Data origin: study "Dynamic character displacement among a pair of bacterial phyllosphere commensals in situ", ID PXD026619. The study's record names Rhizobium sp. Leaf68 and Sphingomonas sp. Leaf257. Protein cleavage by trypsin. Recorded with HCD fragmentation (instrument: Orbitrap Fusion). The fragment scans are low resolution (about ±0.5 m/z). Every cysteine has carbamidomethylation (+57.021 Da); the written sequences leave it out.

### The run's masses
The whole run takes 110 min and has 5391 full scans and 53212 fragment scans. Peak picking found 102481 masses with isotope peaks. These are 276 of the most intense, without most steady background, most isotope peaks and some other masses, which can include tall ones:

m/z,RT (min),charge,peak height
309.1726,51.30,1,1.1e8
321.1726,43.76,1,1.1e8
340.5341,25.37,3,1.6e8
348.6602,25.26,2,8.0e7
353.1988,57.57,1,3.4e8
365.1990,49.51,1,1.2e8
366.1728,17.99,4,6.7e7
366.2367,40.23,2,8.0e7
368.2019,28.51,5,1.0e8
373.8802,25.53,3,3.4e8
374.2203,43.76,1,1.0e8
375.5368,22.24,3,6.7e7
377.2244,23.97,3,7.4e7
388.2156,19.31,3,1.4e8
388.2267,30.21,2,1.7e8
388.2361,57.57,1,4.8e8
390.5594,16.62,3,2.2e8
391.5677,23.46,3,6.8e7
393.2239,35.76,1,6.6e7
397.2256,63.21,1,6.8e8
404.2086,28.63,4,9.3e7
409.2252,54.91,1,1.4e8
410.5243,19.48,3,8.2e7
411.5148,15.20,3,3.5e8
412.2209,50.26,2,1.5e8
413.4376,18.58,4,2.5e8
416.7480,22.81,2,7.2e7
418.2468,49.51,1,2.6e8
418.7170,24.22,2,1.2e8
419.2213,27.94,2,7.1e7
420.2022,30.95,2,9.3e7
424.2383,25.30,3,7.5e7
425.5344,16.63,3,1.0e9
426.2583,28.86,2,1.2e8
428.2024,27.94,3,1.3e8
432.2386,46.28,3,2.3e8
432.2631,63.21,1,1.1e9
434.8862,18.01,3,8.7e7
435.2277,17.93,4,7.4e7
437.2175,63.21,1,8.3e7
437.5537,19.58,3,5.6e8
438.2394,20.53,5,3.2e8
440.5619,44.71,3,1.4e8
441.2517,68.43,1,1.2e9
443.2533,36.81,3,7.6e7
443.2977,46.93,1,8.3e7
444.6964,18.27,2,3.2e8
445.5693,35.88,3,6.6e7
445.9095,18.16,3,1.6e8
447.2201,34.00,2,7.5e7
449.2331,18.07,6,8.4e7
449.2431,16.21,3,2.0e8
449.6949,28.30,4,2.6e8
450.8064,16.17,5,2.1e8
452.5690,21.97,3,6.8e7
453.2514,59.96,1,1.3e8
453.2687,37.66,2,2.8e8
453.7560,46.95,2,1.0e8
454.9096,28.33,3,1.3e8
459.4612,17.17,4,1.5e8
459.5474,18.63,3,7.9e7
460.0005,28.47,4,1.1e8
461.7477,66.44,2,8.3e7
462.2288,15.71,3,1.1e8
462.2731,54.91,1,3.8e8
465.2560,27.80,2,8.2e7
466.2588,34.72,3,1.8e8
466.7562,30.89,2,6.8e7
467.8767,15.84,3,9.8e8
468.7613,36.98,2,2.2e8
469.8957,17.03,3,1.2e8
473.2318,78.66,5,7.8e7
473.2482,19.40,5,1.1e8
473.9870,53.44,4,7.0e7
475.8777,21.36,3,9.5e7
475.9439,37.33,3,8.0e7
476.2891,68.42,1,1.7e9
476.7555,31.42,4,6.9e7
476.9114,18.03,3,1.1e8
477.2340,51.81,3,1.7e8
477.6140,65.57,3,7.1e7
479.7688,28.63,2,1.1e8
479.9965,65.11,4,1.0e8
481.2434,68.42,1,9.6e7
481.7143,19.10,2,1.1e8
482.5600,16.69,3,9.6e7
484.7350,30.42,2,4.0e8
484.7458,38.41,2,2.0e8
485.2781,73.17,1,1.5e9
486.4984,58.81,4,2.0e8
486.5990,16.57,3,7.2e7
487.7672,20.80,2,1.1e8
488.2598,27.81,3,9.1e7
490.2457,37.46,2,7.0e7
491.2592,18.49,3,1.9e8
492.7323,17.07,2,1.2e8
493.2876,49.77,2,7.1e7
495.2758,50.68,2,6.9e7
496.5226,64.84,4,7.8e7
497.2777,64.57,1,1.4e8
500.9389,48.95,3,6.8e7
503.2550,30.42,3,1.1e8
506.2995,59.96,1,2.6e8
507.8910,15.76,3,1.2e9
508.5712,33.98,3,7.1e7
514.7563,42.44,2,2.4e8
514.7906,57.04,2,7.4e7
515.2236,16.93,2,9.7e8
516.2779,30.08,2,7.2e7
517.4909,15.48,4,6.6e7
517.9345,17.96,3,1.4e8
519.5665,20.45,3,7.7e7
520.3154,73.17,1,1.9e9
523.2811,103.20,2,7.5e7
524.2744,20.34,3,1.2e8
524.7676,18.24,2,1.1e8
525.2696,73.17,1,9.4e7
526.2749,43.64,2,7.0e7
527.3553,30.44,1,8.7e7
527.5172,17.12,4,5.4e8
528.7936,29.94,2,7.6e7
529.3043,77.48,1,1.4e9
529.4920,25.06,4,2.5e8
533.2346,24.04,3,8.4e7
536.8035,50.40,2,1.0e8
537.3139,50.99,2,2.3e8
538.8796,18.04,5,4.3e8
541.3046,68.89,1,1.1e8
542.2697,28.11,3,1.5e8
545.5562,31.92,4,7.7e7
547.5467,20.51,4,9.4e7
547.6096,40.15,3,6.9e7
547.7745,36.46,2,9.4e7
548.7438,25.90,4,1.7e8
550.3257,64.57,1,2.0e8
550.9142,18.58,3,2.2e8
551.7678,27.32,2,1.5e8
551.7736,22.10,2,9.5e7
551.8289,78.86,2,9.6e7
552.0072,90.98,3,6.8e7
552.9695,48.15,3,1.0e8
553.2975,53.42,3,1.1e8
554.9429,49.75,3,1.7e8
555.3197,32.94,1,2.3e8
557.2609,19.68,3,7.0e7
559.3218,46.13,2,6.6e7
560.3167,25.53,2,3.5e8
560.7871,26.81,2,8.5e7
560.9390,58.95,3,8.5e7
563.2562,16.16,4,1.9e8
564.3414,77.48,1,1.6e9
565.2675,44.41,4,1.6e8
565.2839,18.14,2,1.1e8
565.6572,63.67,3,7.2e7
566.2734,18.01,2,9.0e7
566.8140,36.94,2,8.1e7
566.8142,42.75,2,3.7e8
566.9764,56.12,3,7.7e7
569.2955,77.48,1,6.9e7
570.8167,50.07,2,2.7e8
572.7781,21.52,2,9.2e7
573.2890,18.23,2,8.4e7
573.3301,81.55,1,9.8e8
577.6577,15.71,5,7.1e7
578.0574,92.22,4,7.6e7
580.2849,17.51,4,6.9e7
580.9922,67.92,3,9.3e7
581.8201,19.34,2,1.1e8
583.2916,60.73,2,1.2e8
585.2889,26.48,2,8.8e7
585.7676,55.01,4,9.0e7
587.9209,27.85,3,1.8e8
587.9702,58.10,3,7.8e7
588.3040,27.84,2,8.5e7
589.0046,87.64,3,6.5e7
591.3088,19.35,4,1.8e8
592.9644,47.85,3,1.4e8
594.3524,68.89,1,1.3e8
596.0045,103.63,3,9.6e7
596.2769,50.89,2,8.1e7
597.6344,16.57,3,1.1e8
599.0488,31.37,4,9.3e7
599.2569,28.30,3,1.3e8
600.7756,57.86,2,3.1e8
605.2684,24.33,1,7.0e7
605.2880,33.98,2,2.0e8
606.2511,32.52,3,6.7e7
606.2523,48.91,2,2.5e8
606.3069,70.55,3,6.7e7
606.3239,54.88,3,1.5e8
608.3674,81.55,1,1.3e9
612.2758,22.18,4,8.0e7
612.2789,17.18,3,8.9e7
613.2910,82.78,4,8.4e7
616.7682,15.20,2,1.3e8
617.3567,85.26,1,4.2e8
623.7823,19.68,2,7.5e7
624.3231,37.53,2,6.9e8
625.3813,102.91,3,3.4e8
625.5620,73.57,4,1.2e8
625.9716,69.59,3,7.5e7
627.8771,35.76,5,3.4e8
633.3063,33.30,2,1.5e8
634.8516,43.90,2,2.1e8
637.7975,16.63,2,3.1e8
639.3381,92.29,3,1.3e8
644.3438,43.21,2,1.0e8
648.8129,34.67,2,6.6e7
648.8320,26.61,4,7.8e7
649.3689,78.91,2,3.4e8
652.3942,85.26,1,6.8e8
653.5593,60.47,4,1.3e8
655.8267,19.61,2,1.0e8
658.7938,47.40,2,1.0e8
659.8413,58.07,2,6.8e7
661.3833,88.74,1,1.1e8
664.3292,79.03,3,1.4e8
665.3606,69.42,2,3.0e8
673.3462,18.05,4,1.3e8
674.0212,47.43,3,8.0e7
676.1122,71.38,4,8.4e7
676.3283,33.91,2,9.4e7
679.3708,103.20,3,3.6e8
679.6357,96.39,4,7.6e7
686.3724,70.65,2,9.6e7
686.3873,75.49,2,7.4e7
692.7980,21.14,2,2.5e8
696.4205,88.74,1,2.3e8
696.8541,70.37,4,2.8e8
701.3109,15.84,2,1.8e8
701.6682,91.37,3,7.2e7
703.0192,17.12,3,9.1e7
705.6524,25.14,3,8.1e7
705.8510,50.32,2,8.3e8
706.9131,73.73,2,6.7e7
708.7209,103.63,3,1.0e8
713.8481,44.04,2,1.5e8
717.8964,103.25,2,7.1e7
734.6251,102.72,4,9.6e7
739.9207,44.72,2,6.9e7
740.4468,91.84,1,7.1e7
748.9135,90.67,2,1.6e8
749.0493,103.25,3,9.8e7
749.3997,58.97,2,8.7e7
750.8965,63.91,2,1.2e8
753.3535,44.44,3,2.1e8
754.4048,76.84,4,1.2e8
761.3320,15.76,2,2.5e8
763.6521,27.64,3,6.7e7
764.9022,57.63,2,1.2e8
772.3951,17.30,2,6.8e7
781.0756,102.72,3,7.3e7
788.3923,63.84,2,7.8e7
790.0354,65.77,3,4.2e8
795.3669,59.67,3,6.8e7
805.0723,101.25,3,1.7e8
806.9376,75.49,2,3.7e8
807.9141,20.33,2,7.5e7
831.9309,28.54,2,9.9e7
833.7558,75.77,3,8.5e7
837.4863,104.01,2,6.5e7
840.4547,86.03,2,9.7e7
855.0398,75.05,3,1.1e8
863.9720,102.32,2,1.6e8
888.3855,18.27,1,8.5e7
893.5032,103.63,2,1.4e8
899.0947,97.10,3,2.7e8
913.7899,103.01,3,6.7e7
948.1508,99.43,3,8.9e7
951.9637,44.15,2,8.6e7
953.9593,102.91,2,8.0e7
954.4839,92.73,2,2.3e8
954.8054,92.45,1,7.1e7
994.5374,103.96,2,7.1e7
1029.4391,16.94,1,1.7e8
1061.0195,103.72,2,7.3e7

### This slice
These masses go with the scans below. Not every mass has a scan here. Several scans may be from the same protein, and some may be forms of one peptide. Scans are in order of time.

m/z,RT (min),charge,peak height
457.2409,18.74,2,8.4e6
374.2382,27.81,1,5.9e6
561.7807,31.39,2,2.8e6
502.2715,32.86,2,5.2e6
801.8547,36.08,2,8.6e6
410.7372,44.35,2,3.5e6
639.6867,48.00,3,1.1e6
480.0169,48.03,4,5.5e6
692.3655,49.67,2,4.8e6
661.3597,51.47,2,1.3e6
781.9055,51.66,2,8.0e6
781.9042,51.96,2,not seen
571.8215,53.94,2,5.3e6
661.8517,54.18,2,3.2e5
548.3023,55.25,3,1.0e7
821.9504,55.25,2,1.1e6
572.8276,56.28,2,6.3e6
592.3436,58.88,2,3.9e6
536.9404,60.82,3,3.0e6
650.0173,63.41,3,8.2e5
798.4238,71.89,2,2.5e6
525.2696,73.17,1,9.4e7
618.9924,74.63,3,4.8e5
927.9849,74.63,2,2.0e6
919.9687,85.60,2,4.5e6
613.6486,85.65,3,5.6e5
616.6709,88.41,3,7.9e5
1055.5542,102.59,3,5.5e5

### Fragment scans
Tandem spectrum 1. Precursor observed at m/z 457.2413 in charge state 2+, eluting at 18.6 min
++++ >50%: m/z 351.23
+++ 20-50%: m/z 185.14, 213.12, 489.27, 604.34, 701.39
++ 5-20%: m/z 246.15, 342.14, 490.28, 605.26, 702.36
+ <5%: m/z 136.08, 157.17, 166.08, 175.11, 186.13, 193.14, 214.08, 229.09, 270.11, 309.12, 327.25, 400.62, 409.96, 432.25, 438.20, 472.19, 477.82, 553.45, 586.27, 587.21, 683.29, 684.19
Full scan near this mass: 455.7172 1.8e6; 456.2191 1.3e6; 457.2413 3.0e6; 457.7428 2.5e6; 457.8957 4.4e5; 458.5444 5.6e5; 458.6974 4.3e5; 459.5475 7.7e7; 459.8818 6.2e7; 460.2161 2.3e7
Peptide matches:
#1 LVPDGGEAR (prob. 0.99)
Explained peaks: 175.11 = y1; 185.14 = a2; 213.12 = b2; 246.15 = y2; 342.14 = y7-H2O^2; 351.23 = y7^2; 432.25 = y4; 489.27 = y5; 490.28 = y5 isotope; 586.27 = y6-H2O; 587.21 = y6-H2O isotope; 604.34 = y6; 605.26 = y6 isotope; 701.39 = y7; 702.36 = y7 isotope

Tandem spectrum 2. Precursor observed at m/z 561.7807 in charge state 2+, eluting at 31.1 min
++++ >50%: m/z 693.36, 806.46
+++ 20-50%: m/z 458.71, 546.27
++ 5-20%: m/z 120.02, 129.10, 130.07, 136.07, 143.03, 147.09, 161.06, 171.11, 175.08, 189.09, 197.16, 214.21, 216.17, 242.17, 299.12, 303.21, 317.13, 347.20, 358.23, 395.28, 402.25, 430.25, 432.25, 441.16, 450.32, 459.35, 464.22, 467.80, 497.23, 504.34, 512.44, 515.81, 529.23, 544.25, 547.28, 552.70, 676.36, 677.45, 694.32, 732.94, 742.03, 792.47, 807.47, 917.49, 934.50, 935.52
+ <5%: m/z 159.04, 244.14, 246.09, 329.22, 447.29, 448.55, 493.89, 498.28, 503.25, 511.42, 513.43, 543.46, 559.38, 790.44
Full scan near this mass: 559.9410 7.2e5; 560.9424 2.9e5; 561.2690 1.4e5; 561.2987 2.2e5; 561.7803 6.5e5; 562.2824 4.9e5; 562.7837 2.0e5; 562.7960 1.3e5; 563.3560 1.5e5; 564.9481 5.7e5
Peptide matches:
#1 TSQIFNEGAR (prob. 0.99)
Explained peaks: 120.02 = imm F; 161.06 = a2; 171.11 = b2-H2O; 175.08 = y1; 189.09 = b2; 246.09 = y2; 299.12 = b3-H2O; 303.21 = y3; 317.13 = b3; 347.20 = y6^2; 402.25 = a4; 430.25 = b4; 432.25 = y4; 458.71 = y8-H2O^2; 467.80 = y8^2; 511.42 = y9^2; 529.23 = y5-NH3; 546.27 = y5; 547.28 = y5 isotope; 559.38 = b5-H2O; 676.36 = y6-NH3; 693.36 = y6; 694.32 = y6 isotope; 806.46 = y7; 807.47 = y7 isotope; 917.49 = y8-NH3; 934.50 = y8; 935.52 = y8 isotope

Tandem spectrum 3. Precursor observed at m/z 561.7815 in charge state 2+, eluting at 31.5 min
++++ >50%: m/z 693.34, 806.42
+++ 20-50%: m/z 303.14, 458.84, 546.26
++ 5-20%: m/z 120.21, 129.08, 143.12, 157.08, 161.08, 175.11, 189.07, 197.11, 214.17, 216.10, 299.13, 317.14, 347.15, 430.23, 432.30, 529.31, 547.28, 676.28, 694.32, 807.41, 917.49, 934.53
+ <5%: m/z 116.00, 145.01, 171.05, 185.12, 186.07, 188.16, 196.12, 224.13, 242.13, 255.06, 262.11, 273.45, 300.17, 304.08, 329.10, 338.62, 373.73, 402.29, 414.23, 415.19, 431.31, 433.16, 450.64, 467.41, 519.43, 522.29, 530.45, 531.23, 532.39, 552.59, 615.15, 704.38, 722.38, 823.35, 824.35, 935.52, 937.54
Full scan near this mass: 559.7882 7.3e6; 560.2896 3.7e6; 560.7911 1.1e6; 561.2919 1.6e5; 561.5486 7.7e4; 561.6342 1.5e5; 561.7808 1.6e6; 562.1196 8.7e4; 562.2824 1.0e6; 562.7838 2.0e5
Same precursor as scan 2 and at about the same time. Recurring here: scan 2's y1, y3, y4, y5, y6, y6^2, y7 and y8.
Peptide matches:
#1 TSQIFNEGAR (prob. 0.99)
Explained peaks: 120.21 = imm F; 157.08 = y1-H2O; 161.08 = a2; 171.05 = b2-H2O; 175.11 = y1; 189.07 = b2; 299.13 = b3-H2O; 303.14 = y3; 317.14 = b3; 347.15 = y6^2; 402.29 = a4; 414.23 = y4-H2O; 430.23 = b4; 432.30 = y4; 433.16 = y4 isotope; 458.84 = y8-H2O^2; 529.31 = y5-NH3; 546.26 = y5; 547.28 = y5 isotope; 676.28 = y6-NH3; 693.34 = y6; 694.32 = y6 isotope; 806.42 = y7; 807.41 = y7 isotope; 917.49 = y8-NH3; 934.53 = y8; 935.52 = y8 isotope

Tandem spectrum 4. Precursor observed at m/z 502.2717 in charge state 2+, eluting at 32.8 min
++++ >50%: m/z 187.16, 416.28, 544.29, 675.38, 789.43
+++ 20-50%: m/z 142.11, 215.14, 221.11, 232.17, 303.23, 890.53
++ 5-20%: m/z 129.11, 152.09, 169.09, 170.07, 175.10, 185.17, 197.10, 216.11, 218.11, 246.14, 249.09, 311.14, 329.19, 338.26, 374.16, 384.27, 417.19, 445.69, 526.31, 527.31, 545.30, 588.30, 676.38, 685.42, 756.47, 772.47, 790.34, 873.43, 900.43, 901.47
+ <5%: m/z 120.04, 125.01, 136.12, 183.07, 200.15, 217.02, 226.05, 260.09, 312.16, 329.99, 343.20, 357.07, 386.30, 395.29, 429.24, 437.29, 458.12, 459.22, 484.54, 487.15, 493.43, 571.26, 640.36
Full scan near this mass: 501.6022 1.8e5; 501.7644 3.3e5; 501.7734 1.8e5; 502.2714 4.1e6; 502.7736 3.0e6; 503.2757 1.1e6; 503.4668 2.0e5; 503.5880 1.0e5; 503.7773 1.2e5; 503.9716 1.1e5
Peptide matches:
#1 LTNMQLAGR (prob. 0.99)
Explained peaks: 175.10 = y1; 187.16 = a2; 197.10 = b2-H2O; 215.14 = b2; 232.17 = y2; 303.23 = y3; 311.14 = b3-H2O; 329.19 = b3; 338.26 = y6^2; 395.29 = y7^2; 416.28 = y4; 417.19 = y4 isotope; 493.43 = parent-H2O^2; 526.31 = y5-H2O; 527.31 = y5-NH3; 544.29 = y5; 545.30 = y5 isotope; 571.26 = b5-NH3; 588.30 = b5; 675.38 = y6; 676.38 = y6 isotope; 772.47 = b7; 789.43 = y7; 790.34 = y7 isotope; 873.43 = y8-NH3; 890.53 = y8

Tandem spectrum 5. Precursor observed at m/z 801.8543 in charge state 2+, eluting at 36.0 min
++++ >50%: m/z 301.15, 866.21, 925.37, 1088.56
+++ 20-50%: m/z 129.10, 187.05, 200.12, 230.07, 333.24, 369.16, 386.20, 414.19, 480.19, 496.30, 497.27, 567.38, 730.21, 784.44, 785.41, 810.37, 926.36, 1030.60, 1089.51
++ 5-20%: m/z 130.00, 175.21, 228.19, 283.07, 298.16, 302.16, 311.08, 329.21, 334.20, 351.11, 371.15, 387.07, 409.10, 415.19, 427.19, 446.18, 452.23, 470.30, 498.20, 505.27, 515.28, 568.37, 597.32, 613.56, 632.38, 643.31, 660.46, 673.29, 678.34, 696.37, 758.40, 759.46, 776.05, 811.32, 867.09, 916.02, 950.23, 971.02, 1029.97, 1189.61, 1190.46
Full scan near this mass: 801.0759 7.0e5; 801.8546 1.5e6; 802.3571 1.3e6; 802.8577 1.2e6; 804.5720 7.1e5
Peptide matches:
#1 ADNLTYDNEAYGTR (prob. 0.99)
Explained peaks: 175.21 = y1; 187.05 = b2; 283.07 = b3-H2O; 301.15 = b3; 333.24 = y3; 386.20 = a4; 414.19 = b4; 496.30 = y4; 515.28 = b5; 567.38 = y5; 568.37 = y5 isotope; 678.34 = b6; 696.37 = y6; 810.37 = y7; 811.32 = y7 isotope; 925.37 = y8; 926.36 = y8 isotope; 1088.56 = y9; 1189.61 = y10; 1190.46 = y10 isotope

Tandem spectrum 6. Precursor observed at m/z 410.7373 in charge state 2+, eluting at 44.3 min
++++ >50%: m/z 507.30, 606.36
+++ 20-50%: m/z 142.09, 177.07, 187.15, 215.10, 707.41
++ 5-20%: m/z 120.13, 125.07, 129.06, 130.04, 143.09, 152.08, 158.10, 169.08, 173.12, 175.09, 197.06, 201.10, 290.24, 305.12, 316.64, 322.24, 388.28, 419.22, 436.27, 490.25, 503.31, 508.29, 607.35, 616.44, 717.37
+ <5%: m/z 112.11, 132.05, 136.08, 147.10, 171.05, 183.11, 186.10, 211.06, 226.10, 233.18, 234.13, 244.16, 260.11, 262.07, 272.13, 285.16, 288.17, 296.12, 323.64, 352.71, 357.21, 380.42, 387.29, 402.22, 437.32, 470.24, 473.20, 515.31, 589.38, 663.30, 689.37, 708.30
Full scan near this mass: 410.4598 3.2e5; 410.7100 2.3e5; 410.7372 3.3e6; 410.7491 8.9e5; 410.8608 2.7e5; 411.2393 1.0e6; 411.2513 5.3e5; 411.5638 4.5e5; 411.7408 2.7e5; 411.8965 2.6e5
Peptide matches:
#1 LTVANFR (prob. 0.98)
Explained peaks: 120.13 = imm F; 158.10 = y1-NH3; 175.09 = y1; 187.15 = a2; 197.06 = b2-H2O; 215.10 = b2; 296.12 = b3-H2O; 305.12 = y2-NH3; 322.24 = y2; 419.22 = y3-NH3; 436.27 = y3; 437.32 = y3 isotope; 490.25 = y4-NH3; 507.30 = y4; 508.29 = y4 isotope; 589.38 = y5-NH3; 606.36 = y5; 607.35 = y5 isotope; 689.37 = y6-H2O; 707.41 = y6; 708.30 = y6 isotope

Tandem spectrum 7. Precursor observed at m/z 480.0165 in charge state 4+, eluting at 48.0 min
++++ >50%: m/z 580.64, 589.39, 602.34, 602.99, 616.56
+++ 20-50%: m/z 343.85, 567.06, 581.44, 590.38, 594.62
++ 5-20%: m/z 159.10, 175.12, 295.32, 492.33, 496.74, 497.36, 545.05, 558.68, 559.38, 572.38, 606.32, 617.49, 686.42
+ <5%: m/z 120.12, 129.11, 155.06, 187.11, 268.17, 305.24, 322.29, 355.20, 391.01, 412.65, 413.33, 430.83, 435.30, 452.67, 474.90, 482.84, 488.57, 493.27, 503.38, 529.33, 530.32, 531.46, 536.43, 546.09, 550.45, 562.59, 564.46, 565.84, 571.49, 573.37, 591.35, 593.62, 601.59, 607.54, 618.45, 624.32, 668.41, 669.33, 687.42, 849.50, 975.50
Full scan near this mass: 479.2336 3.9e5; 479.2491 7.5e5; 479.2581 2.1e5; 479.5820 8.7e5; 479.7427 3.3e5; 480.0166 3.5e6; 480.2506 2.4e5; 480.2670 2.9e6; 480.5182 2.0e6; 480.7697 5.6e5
Peptide matches:
#1 TPRPTDRPAPAAPPGLFR (prob. 0.99)
Explained peaks: 120.12 = imm F; 175.12 = y1; 295.32 = y5^2; 305.24 = y2-NH3; 322.29 = y2; 343.85 = y6^2; 355.20 = b3; 492.33 = y4; 493.27 = y4 isotope; 496.74 = b9^2; 545.05 = b10^2; 580.64 = b11^2; 589.39 = y5; 590.38 = y5 isotope; 606.32 = y17^3; 616.56 = b12^2; 686.42 = y6; 687.42 = y6 isotope

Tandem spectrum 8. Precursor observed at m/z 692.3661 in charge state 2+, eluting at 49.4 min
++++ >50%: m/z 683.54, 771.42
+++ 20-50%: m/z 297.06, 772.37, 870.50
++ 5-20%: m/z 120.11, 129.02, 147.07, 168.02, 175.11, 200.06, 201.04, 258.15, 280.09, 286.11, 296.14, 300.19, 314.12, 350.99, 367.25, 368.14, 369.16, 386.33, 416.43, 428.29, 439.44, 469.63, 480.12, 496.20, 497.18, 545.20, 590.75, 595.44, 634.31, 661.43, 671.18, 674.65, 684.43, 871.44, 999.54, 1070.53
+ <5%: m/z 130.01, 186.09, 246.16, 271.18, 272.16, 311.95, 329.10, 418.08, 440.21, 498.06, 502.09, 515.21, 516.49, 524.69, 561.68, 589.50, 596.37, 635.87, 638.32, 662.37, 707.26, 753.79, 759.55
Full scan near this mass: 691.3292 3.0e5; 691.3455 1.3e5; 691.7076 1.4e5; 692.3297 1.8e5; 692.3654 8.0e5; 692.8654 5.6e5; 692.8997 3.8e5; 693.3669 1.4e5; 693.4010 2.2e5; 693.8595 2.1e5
Peptide matches:
#1 QGQAEVPELTGVR (prob. 0.99)
Explained peaks: 168.02 = b2-H2O; 175.11 = y1; 186.09 = b2; 286.11 = a3; 296.14 = b3-H2O; 297.06 = b3-NH3; 314.12 = b3; 367.25 = b4-H2O; 368.14 = b4-NH3; 369.16 = b4-NH3 isotope; 386.33 = y7^2; 496.20 = b5-H2O; 497.18 = b5-NH3; 498.06 = b5-NH3 isotope; 545.20 = y5; 683.54 = parent-H2O^2; 771.42 = y7; 772.37 = y7 isotope; 870.50 = y8; 871.44 = y8 isotope; 999.54 = y9; 1070.53 = y10

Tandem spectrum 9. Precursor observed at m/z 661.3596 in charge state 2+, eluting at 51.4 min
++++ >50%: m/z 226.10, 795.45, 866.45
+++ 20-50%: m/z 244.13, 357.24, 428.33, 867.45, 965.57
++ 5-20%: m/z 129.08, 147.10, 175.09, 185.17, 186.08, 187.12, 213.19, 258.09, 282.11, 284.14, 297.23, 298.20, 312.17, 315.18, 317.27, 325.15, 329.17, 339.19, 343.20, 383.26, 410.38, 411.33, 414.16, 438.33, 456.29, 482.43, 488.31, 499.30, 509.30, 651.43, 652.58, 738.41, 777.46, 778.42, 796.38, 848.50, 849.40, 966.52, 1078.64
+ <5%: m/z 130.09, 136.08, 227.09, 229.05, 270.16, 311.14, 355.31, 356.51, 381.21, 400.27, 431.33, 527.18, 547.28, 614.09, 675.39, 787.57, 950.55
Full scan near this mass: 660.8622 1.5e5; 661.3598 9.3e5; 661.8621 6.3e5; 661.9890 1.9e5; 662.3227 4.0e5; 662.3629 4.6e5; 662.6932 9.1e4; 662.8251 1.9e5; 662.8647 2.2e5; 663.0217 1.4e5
Peptide matches:
#1 GSVLVAGSYGNGLK (prob. 0.99)
Explained peaks: 129.08 = y1-H2O; 136.08 = imm Y; 147.10 = y1; 226.10 = b3-H2O; 244.13 = b3; 317.27 = y3; 329.17 = a4; 339.19 = b4-H2O; 357.24 = b4; 428.33 = a5; 431.33 = y4; 438.33 = b5-H2O; 456.29 = b5; 488.31 = y5; 499.30 = a6; 509.30 = b6-H2O; 651.43 = y6; 652.58 = y6 isotope; 738.41 = y7; 777.46 = y8-H2O; 778.42 = y8-NH3; 795.45 = y8; 796.38 = y8 isotope; 848.50 = y9-H2O; 849.40 = y9-NH3; 866.45 = y9; 867.45 = y9 isotope; 965.57 = y10; 966.52 = y10 isotope; 1078.64 = y11

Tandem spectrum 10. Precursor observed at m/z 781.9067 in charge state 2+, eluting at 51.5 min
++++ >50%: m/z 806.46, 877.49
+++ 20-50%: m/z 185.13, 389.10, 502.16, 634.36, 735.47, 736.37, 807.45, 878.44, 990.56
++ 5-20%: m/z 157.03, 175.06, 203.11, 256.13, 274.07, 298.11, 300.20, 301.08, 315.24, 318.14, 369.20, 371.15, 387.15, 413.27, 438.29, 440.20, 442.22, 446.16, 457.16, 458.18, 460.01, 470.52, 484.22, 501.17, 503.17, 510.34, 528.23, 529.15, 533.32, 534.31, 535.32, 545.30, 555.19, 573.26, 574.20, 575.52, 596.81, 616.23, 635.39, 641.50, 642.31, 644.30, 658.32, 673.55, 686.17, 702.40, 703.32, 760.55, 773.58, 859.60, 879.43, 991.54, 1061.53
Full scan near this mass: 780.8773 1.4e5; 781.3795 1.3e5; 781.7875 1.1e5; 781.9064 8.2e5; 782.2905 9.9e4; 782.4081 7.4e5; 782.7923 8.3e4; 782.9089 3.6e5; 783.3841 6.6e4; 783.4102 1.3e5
Peptide matches:
#1 LADSDALAATTSGTIR (prob. 0.99)
Explained peaks: 157.03 = y1-H2O or a2; 175.06 = y1; 185.13 = b2; 300.20 = b3; 369.20 = b4-H2O; 387.15 = b4; 446.16 = y4; 484.22 = b5-H2O; 502.16 = b5; 503.17 = b5 isotope; 533.32 = y5; 534.31 = y5 isotope; 545.30 = a6; 555.19 = b6-H2O; 573.26 = b6; 574.20 = b6 isotope; 634.36 = y6; 635.39 = y6 isotope; 658.32 = a7; 735.47 = y7; 736.37 = y7 isotope; 806.46 = y8; 807.45 = y8 isotope; 877.49 = y9; 878.44 = y9 isotope; 990.56 = y10; 991.54 = y10 isotope; 1061.53 = y11

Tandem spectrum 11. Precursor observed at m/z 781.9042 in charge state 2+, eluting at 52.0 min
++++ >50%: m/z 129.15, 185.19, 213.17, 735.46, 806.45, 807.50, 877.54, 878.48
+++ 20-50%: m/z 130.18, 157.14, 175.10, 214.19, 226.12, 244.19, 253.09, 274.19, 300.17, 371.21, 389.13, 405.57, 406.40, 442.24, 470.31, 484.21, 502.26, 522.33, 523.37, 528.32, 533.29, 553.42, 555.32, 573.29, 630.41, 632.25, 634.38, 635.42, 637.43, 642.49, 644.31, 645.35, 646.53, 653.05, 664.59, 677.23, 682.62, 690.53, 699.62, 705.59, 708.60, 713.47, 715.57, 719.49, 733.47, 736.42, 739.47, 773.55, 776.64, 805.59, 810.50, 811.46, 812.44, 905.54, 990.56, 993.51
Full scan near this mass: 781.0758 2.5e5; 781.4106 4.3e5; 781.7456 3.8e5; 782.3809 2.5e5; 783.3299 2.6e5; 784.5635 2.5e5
Same precursor as scan 10 and at about the same time. Shared peaks include scan 10's b6, y1, y5, y6, y7, y8, y9 and y10.
Peptide matches:
#1 LADSDALAATTSGTIR (prob. 0.99)
Explained peaks: 157.14 = a2 or y1-H2O; 175.10 = y1; 185.19 = b2; 300.17 = b3; 389.13 = y3; 484.21 = b5-H2O; 502.26 = b5; 533.29 = y5; 555.32 = b6-H2O; 573.29 = b6; 634.38 = y6; 735.46 = y7; 736.42 = y7 isotope; 739.47 = b8-H2O; 806.45 = y8; 807.50 = y8 isotope; 877.54 = y9; 878.48 = y9 isotope; 990.56 = y10

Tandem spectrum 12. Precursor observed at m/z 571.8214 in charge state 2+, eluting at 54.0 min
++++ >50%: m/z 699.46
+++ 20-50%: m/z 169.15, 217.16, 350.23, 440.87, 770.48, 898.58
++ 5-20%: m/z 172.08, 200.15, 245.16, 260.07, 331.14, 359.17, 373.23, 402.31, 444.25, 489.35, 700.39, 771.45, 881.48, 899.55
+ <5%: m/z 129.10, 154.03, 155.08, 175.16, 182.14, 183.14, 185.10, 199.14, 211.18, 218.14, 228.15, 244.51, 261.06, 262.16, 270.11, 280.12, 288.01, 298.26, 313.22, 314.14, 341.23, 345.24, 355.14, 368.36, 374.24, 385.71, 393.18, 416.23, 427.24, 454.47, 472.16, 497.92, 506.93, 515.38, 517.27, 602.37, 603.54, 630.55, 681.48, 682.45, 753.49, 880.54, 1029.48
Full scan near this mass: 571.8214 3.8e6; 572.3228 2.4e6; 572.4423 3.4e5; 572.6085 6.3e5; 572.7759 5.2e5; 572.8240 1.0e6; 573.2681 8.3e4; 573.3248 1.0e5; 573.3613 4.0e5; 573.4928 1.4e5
Peptide matches:
#1 LMQAPLSGGLR (prob. 0.50)
#2 LMQAPLSGGIR (prob. 0.50)
I/L variants: identical fragment masses.
Explained peaks (first sequence): 175.16 = y1; 217.16 = a2; 228.15 = b2-NH3; 245.16 = b2; 341.23 = y7-H2O^2; 350.23 = y7^2; 373.23 = b3; 374.24 = b3 isotope; 385.71 = y8^2; 402.31 = y4; 440.87 = y9-H2O^2; 444.25 = b4; 489.35 = y5; 602.37 = y6; 603.54 = y6 isotope; 681.48 = y7-H2O; 682.45 = y7-NH3; 699.46 = y7; 700.39 = y7 isotope; 770.48 = y8; 771.45 = y8 isotope; 880.54 = y9-H2O; 881.48 = y9-NH3; 898.58 = y9; 899.55 = y9 isotope

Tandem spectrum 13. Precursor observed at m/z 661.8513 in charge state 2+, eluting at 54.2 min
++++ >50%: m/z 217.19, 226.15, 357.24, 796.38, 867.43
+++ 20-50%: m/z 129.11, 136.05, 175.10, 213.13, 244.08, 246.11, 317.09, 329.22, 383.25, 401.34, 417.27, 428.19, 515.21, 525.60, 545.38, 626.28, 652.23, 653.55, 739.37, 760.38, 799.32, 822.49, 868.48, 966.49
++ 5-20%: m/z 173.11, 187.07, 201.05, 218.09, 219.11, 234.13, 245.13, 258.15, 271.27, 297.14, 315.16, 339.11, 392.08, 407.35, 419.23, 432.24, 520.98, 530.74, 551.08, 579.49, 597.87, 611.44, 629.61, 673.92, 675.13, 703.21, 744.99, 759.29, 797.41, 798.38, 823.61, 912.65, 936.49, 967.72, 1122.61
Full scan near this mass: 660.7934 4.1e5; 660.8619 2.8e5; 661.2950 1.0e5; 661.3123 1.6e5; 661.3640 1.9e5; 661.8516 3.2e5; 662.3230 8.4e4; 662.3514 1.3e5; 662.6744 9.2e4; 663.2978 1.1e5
Relative to scan 9, this peptide measures about 0.98 Da heavier. The peaks in common include that scan's b3, b4 and y3.
Peptide matches:
#1 GSVLVAGSYGN[Deamidated]GLK (prob. 0.98)
Explained peaks: 129.11 = y1-H2O; 136.05 = imm Y; 226.15 = b3-H2O; 244.08 = b3; 317.09 = y3; 329.22 = a4; 339.11 = b4-H2O; 357.24 = b4; 428.19 = a5; 432.24 = y4; 652.23 = y6; 739.37 = y7; 796.38 = y8; 797.41 = y8 isotope; 867.43 = y9; 868.48 = y9 isotope; 966.49 = y10

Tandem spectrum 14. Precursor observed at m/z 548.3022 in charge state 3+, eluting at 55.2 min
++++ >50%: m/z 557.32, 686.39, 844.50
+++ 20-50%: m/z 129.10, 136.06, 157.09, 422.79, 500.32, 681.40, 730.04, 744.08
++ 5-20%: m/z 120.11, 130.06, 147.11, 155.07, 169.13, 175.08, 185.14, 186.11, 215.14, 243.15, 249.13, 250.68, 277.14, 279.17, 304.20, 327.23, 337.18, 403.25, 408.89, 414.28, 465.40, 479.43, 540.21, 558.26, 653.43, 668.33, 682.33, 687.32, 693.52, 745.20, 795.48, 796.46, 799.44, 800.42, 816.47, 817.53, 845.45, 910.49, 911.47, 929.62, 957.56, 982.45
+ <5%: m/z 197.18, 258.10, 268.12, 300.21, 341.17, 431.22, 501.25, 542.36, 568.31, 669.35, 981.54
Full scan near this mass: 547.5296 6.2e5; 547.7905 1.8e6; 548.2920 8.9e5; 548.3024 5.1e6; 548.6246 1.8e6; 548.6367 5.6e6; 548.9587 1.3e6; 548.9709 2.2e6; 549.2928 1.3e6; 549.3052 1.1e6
Peptide matches:
#1 GVTRPGLYLEGPVER (prob. 0.99)
Explained peaks: 129.10 = a2; 136.06 = imm Y; 157.09 = b2; 175.08 = y1; 250.68 = y4^2; 258.10 = b3; 279.17 = y5^2; 304.20 = y2; 341.17 = b7^2; 403.25 = y3; 414.28 = b4; 422.79 = b8^2; 479.43 = b9^2; 500.32 = y4; 501.25 = y4 isotope; 557.32 = y5; 558.26 = y5 isotope; 568.31 = b6; 668.33 = y6-H2O; 681.40 = b7; 682.33 = b7 isotope; 686.39 = y6; 687.32 = y6 isotope; 693.52 = y12^2; 744.08 = y13^2; 799.44 = y7; 800.42 = y7 isotope; 844.50 = b8; 845.45 = b8 isotope; 957.56 = b9

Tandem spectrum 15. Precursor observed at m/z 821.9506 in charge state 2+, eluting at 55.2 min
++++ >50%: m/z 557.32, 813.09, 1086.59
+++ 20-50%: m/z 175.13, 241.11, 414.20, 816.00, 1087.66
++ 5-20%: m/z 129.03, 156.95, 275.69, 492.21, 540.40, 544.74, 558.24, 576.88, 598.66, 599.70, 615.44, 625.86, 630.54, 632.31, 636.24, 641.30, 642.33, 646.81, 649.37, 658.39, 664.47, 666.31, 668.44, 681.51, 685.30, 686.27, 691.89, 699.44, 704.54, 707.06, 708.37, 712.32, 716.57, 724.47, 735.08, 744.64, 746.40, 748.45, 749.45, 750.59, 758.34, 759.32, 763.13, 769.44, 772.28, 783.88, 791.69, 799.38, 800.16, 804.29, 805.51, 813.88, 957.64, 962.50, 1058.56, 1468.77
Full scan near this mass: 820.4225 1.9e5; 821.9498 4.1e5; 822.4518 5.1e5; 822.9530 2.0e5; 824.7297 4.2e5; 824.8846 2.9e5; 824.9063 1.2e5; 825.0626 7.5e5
The same neutral mass as scan 14, in a different charge state and at about the same time. The peaks in common include scan 14's b4, b7, b9, y1, y5 and y7.
Peptide matches:
#1 GVTRPGLYLEGPVER (prob. 0.99)
Explained peaks: 129.03 = a2; 175.13 = y1; 414.20 = b4; 540.40 = a6 or y5-NH3; 557.32 = y5; 558.24 = y5 isotope; 615.44 = y11^2; 664.47 = b7-NH3; 668.44 = y6-H2O; 681.51 = b7; 735.08 = b14^2 or y13-H2O^2; 799.38 = y7; 813.09 = parent-H2O^2; 957.64 = b9; 962.50 = y8; 1058.56 = y9-NH3 or a10; 1086.59 = b10; 1087.66 = b10 isotope; 1468.77 = b14

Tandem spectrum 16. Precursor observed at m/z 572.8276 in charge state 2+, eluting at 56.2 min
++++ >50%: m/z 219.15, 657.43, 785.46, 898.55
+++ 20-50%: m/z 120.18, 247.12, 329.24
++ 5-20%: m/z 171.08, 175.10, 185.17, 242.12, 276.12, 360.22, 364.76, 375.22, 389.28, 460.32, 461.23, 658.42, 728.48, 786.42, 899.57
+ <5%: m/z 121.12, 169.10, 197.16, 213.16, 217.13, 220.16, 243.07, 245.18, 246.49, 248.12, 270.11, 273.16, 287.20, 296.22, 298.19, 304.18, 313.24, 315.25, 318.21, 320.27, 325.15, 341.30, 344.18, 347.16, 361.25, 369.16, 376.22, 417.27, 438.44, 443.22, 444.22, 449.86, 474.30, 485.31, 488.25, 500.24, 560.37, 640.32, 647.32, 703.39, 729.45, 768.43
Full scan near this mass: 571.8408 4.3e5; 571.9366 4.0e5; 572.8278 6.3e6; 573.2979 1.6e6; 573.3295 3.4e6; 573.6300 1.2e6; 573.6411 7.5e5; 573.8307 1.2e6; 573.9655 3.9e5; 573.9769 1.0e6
Peptide matches:
#1 FVIGAPVTGQR (prob. 0.99)
Explained peaks: 175.10 = y1; 219.15 = a2; 247.12 = b2; 329.24 = y6^2; 364.76 = y7^2; 389.28 = a4; 417.27 = b4; 443.22 = y4-H2O; 449.86 = y9^2; 460.32 = a5; 461.23 = y4; 488.25 = b5; 560.37 = y5; 640.32 = y6-NH3; 657.43 = y6; 658.42 = y6 isotope; 728.48 = y7; 729.45 = y7 isotope; 785.46 = y8; 786.42 = y8 isotope; 898.55 = y9; 899.57 = y9 isotope

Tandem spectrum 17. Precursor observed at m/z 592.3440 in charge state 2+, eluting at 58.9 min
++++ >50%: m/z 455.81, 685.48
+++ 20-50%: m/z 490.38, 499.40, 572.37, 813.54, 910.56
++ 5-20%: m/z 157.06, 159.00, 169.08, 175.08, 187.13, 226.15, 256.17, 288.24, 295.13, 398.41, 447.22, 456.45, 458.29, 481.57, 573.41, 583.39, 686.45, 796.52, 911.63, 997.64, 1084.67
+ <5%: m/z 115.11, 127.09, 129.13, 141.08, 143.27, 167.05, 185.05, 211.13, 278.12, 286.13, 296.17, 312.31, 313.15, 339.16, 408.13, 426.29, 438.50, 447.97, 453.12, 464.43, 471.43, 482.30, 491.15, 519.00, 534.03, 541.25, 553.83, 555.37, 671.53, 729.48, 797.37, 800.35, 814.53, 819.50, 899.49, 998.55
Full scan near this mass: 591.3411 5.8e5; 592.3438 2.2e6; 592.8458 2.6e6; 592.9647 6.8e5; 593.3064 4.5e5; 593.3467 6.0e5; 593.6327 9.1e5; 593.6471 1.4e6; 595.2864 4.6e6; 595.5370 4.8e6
Peptide matches:
#1 VSSPQLNGLIR (prob. 0.99)
Explained peaks: 157.06 = y1-H2O; 169.08 = b2-H2O; 175.08 = y1; 187.13 = b2; 256.17 = b3-H2O; 288.24 = y2; 455.81 = y8^2; 458.29 = y4; 482.30 = b5-NH3; 490.38 = y9-H2O^2; 499.40 = y9^2 or b5; 555.37 = y5-NH3; 572.37 = y5; 573.41 = y5 isotope; 583.39 = parent-H2O^2; 685.48 = y6; 686.45 = y6 isotope; 796.52 = y7-NH3; 797.37 = y7-NH3 isotope; 813.54 = y7; 814.53 = y7 isotope; 910.56 = y8; 911.63 = y8 isotope; 997.64 = y9; 998.55 = y9 isotope; 1084.67 = y10

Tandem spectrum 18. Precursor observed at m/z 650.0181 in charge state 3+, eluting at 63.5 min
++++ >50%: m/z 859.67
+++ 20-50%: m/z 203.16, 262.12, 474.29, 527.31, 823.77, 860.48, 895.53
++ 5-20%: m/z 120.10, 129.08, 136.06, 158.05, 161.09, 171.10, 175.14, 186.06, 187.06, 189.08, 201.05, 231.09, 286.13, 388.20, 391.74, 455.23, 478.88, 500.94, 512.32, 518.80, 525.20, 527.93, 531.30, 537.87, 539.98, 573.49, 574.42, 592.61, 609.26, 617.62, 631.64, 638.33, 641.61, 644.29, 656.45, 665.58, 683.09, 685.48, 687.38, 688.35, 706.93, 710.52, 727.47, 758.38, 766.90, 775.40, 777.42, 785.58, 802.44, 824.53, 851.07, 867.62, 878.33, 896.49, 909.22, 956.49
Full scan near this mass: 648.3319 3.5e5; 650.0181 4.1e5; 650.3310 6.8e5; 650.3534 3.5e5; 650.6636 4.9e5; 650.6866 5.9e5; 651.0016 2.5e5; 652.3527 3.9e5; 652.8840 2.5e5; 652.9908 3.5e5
Peptide matches:
#1 MVANLRPLPPGNGGWVNR (prob. 0.99)
Explained peaks: 175.14 = y1; 203.16 = a2; 231.09 = b2; 388.20 = y3; 391.74 = b7^2; 474.29 = y13^3; 478.88 = y9^2; 527.31 = y10^2; 574.42 = y4; 644.29 = parent-H2O^3; 685.48 = b6; 710.52 = y13^2; 766.90 = y14^2; 802.44 = y7; 859.67 = y16^2; 895.53 = b8; 896.49 = b8 isotope; 909.22 = y17^2; 956.49 = y9

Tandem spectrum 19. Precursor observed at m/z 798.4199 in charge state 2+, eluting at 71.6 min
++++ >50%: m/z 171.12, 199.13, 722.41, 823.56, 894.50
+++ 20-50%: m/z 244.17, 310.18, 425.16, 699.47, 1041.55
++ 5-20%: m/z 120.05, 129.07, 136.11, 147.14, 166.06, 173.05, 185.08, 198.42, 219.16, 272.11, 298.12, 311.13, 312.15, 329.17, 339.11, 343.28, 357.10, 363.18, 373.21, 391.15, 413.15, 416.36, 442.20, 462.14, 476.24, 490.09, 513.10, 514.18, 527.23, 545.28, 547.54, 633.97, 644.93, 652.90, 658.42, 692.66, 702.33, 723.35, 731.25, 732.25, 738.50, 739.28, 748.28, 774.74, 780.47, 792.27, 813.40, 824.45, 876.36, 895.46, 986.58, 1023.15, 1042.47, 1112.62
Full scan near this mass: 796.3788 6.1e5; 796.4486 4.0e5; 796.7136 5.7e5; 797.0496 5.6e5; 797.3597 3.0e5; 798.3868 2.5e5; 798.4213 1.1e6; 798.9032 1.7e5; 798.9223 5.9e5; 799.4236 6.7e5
Peptide matches:
#1 VVLDGAFATPTVDYK (prob. 0.99)
Explained peaks: 120.05 = imm F; 129.07 = y1-H2O; 136.11 = imm Y; 147.14 = y1; 171.12 = a2; 199.13 = b2; 310.18 = y2; 312.15 = b3; 425.16 = y3; 699.47 = y13^2; 702.33 = b7; 722.41 = y6; 723.35 = y6 isotope; 823.56 = y7; 824.45 = y7 isotope; 894.50 = y8; 895.46 = y8 isotope; 1041.55 = y9; 1042.47 = y9 isotope; 1112.62 = y10

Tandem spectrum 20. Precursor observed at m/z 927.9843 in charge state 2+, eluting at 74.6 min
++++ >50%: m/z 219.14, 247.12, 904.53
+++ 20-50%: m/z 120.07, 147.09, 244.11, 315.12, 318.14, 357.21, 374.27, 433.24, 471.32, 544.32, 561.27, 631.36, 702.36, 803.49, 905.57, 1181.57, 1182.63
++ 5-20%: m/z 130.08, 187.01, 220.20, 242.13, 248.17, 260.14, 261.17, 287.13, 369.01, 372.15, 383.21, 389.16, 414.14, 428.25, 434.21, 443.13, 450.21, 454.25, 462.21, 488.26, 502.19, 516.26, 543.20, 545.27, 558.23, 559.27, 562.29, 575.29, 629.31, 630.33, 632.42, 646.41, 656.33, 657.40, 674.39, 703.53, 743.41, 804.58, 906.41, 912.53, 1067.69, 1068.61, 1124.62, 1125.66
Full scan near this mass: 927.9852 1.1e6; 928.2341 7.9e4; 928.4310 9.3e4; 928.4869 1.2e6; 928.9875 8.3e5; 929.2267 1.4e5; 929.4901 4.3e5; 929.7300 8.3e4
Peptide matches:
#1 FVADQLGGYTTASGLNIK (prob. 0.99)
Explained peaks: 130.08 = y1-NH3; 147.09 = y1; 219.14 = a2; 242.13 = y2-H2O; 247.12 = b2; 260.14 = y2; 318.14 = b3; 357.21 = y3-NH3; 374.27 = y3; 433.24 = b4; 434.21 = b4 isotope; 543.20 = b5-H2O; 544.32 = y5; 545.27 = y5 isotope; 561.27 = b5; 562.29 = b5 isotope; 631.36 = y6; 646.41 = a6; 656.33 = b6-H2O; 657.40 = b6-NH3; 674.39 = b6; 702.36 = y7; 703.53 = y7 isotope; 803.49 = y8; 804.58 = y8 isotope; 904.53 = y9; 905.57 = y9 isotope; 1067.69 = y10; 1124.62 = y11; 1125.66 = y11 isotope; 1181.57 = y12

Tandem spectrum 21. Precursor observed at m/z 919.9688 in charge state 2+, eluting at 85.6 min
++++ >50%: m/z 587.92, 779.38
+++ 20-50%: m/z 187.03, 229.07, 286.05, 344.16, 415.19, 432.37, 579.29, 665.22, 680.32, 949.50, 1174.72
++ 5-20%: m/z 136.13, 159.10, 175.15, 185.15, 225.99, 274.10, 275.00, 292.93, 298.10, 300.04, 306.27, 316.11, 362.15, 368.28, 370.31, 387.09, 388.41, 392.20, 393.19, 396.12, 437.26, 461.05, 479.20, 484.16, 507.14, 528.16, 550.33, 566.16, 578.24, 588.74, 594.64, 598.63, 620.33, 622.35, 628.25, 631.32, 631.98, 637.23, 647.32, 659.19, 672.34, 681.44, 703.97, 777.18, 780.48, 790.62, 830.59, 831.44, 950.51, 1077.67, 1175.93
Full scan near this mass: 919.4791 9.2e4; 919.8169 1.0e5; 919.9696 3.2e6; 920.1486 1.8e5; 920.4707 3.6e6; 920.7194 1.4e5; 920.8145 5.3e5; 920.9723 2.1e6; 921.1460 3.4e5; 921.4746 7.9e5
Peptide matches:
#1 ADVEYSPQGIVTFSGLR (prob. 0.99)
Explained peaks: 136.13 = imm Y; 159.10 = a2; 175.15 = y1; 187.03 = b2; 286.05 = b3; 387.09 = a4; 415.19 = b4; 432.37 = y4; 578.24 = b5; 579.29 = y5; 587.92 = y11^2; 631.32 = y12^2; 637.23 = a6; 647.32 = b6-H2O; 665.22 = b6; 680.32 = y6; 681.44 = y6 isotope; 779.38 = y7; 780.48 = y7 isotope; 949.50 = y9; 950.51 = y9 isotope; 1077.67 = y10; 1174.72 = y11

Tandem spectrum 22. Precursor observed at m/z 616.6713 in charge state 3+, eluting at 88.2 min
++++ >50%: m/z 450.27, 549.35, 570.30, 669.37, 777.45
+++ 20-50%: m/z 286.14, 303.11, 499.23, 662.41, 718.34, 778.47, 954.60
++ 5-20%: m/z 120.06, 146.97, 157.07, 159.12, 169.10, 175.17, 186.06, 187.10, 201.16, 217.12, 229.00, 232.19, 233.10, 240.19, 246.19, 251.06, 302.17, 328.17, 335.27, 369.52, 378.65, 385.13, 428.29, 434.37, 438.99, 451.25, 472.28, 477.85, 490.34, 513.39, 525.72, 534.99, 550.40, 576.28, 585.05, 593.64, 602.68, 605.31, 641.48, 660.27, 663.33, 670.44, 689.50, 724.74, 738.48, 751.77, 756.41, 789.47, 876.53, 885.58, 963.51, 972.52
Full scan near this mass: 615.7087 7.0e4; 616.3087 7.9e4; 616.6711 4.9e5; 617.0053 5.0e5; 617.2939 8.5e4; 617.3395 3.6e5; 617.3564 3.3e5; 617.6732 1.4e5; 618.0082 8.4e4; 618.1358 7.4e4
Peptide matches:
#1 RTGLAAVSESVDIVFAGR (prob. 0.99)
Explained peaks: 120.06 = imm F; 157.07 = y1-H2O; 175.17 = y1; 232.19 = y2; 240.19 = b2-H2O; 286.14 = b6^2 or y3-NH3; 303.11 = y3; 335.27 = b7^2; 428.29 = b4; 434.37 = b9-H2O^2; 438.99 = y8^2; 450.27 = y4; 451.25 = y4 isotope; 499.23 = b5; 549.35 = y5; 550.40 = y5 isotope; 570.30 = b6; 641.48 = b13-H2O^2 or a7; 662.41 = y6; 663.33 = y6 isotope; 669.37 = b7; 670.44 = b7 isotope; 756.41 = b8; 777.45 = y7; 778.47 = y7 isotope; 876.53 = y8; 963.51 = y9; 972.52 = b10

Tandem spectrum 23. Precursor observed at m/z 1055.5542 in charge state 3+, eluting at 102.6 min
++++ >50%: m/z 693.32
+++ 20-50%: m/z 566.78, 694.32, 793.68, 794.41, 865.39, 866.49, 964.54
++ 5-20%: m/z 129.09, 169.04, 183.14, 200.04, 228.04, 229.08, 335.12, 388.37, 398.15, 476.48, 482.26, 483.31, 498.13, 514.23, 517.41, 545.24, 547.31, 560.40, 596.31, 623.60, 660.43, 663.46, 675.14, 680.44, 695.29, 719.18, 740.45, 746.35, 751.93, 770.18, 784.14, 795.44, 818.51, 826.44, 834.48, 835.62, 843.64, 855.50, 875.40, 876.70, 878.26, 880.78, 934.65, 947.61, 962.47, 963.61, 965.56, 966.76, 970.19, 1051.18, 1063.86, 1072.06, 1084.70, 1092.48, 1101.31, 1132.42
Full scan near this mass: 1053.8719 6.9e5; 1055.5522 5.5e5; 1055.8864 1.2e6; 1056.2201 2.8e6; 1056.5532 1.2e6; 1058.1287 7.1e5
Peptide matches:
#1 VNNYRVESIGIINLTTDANLVATPGGFGMK (prob. 0.90)
Explained peaks: 129.09 = y1-H2O; 335.12 = y3; 482.26 = y4; 566.78 = b10^2; 596.31 = y6; 623.60 = b11^2; 693.32 = y7; 694.32 = y7 isotope; 746.35 = b6; 793.68 = b14^2; 794.41 = y8; 795.44 = y8 isotope; 865.39 = y9; 866.49 = y9 isotope; 875.40 = b7; 962.47 = b8; 964.54 = y10; 965.56 = y10 isotope; 1101.31 = b20^2; 1132.42 = b10

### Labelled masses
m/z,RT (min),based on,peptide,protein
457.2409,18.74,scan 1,LVPDGGEAR,Translocation/assembly module TamB domain-containing protein (A0ABU5LPZ6)
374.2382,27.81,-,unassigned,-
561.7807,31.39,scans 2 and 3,TSQIFNEGAR,Translocation/assembly module TamB domain-containing protein (A0ABU5LPZ6)
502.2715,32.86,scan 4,LTNMQLAGR,Translocation/assembly module TamB domain-containing protein (A0ABU5LPZ6)
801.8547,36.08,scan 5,ADNLTYDNEAYGTR,Translocation/assembly module TamB domain-containing protein (A0ABU5LPZ6)
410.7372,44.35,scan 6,LTVANFR,Translocation/assembly module TamB domain-containing protein (A0ABU5LPZ6)
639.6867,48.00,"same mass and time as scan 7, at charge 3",TPRPTDRPAPAAPPGLFR,Translocation/assembly module TamB domain-containing protein (A0ABU5LPZ6)
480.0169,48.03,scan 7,TPRPTDRPAPAAPPGLFR,Translocation/assembly module TamB domain-containing protein (A0ABU5LPZ6)
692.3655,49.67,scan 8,QGQAEVPELTGVR,Translocation/assembly module TamB domain-containing protein (A0ABU5LPZ6)
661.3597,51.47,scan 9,GSVLVAGSYGNGLK,Translocation/assembly module TamB domain-containing protein (A0ABU5LPZ6)
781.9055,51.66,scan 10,LADSDALAATTSGTIR,Translocation/assembly module TamB domain-containing protein (A0ABU5LPZ6)
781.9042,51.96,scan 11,LADSDALAATTSGTIR,Translocation/assembly module TamB domain-containing protein (A0ABU5LPZ6)
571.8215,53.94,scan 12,LMQAPLSGGLR (I or L uncertain),Translocation/assembly module TamB domain-containing protein (A0ABU5LPZ6)
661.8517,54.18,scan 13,GSVLVAGSYGN[Deamidated]GLK,Translocation/assembly module TamB domain-containing protein (A0ABU5LPZ6)
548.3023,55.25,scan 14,GVTRPGLYLEGPVER,Translocation/assembly module TamB domain-containing protein (A0ABU5LPZ6)
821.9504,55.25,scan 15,GVTRPGLYLEGPVER,Translocation/assembly module TamB domain-containing protein (A0ABU5LPZ6)
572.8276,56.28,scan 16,FVIGAPVTGQR,Translocation/assembly module TamB domain-containing protein (A0ABU5LPZ6)
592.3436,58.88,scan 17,VSSPQLNGLIR,Translocation/assembly module TamB domain-containing protein (A0ABU5LPZ6)
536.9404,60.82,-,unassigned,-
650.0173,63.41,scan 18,MVANLRPLPPGNGGWVNR,Translocation/assembly module TamB domain-containing protein (A0ABU5LPZ6)
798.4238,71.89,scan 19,VVLDGAFATPTVDYK,Translocation/assembly module TamB domain-containing protein (A0ABU5LPZ6)
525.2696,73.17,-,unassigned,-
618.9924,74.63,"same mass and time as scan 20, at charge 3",FVADQLGGYTTASGLNIK,Translocation/assembly module TamB domain-containing protein (A0ABU5LPZ6)
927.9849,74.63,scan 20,FVADQLGGYTTASGLNIK,Translocation/assembly module TamB domain-containing protein (A0ABU5LPZ6)
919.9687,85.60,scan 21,ADVEYSPQGIVTFSGLR,Translocation/assembly module TamB domain-containing protein (A0ABU5LPZ6)
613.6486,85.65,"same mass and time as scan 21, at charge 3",ADVEYSPQGIVTFSGLR,Translocation/assembly module TamB domain-containing protein (A0ABU5LPZ6)
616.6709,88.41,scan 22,RTGLAAVSESVDIVFAGR,Translocation/assembly module TamB domain-containing protein (A0ABU5LPZ6)
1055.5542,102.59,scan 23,VNNYRVESIGIINLTTDANLVATPGGFGMK,Translocation/assembly module TamB domain-containing protein (A0ABU5LPZ6)

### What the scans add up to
- Scans 1, 2, 3, 4, 5, 6, 7, 8, 9, 10, 11, 12, 13, 14, 15, 16, 17, 18, 19, 20, 21, 22 and 23: 19 peptides of Translocation/assembly module TamB domain-containing protein (N4G62_08225, A0ABU5LPZ6, Sphingomonas sanguinis). These scans cover residues 56-73, 164-174, 289-303, 376-390, 492-521, 528-537, 548-564, 851-864, 911-944, 957-985, 1018-1051, 1098-1113, 1139-1151 and 1158-1175 of its 1410 residues.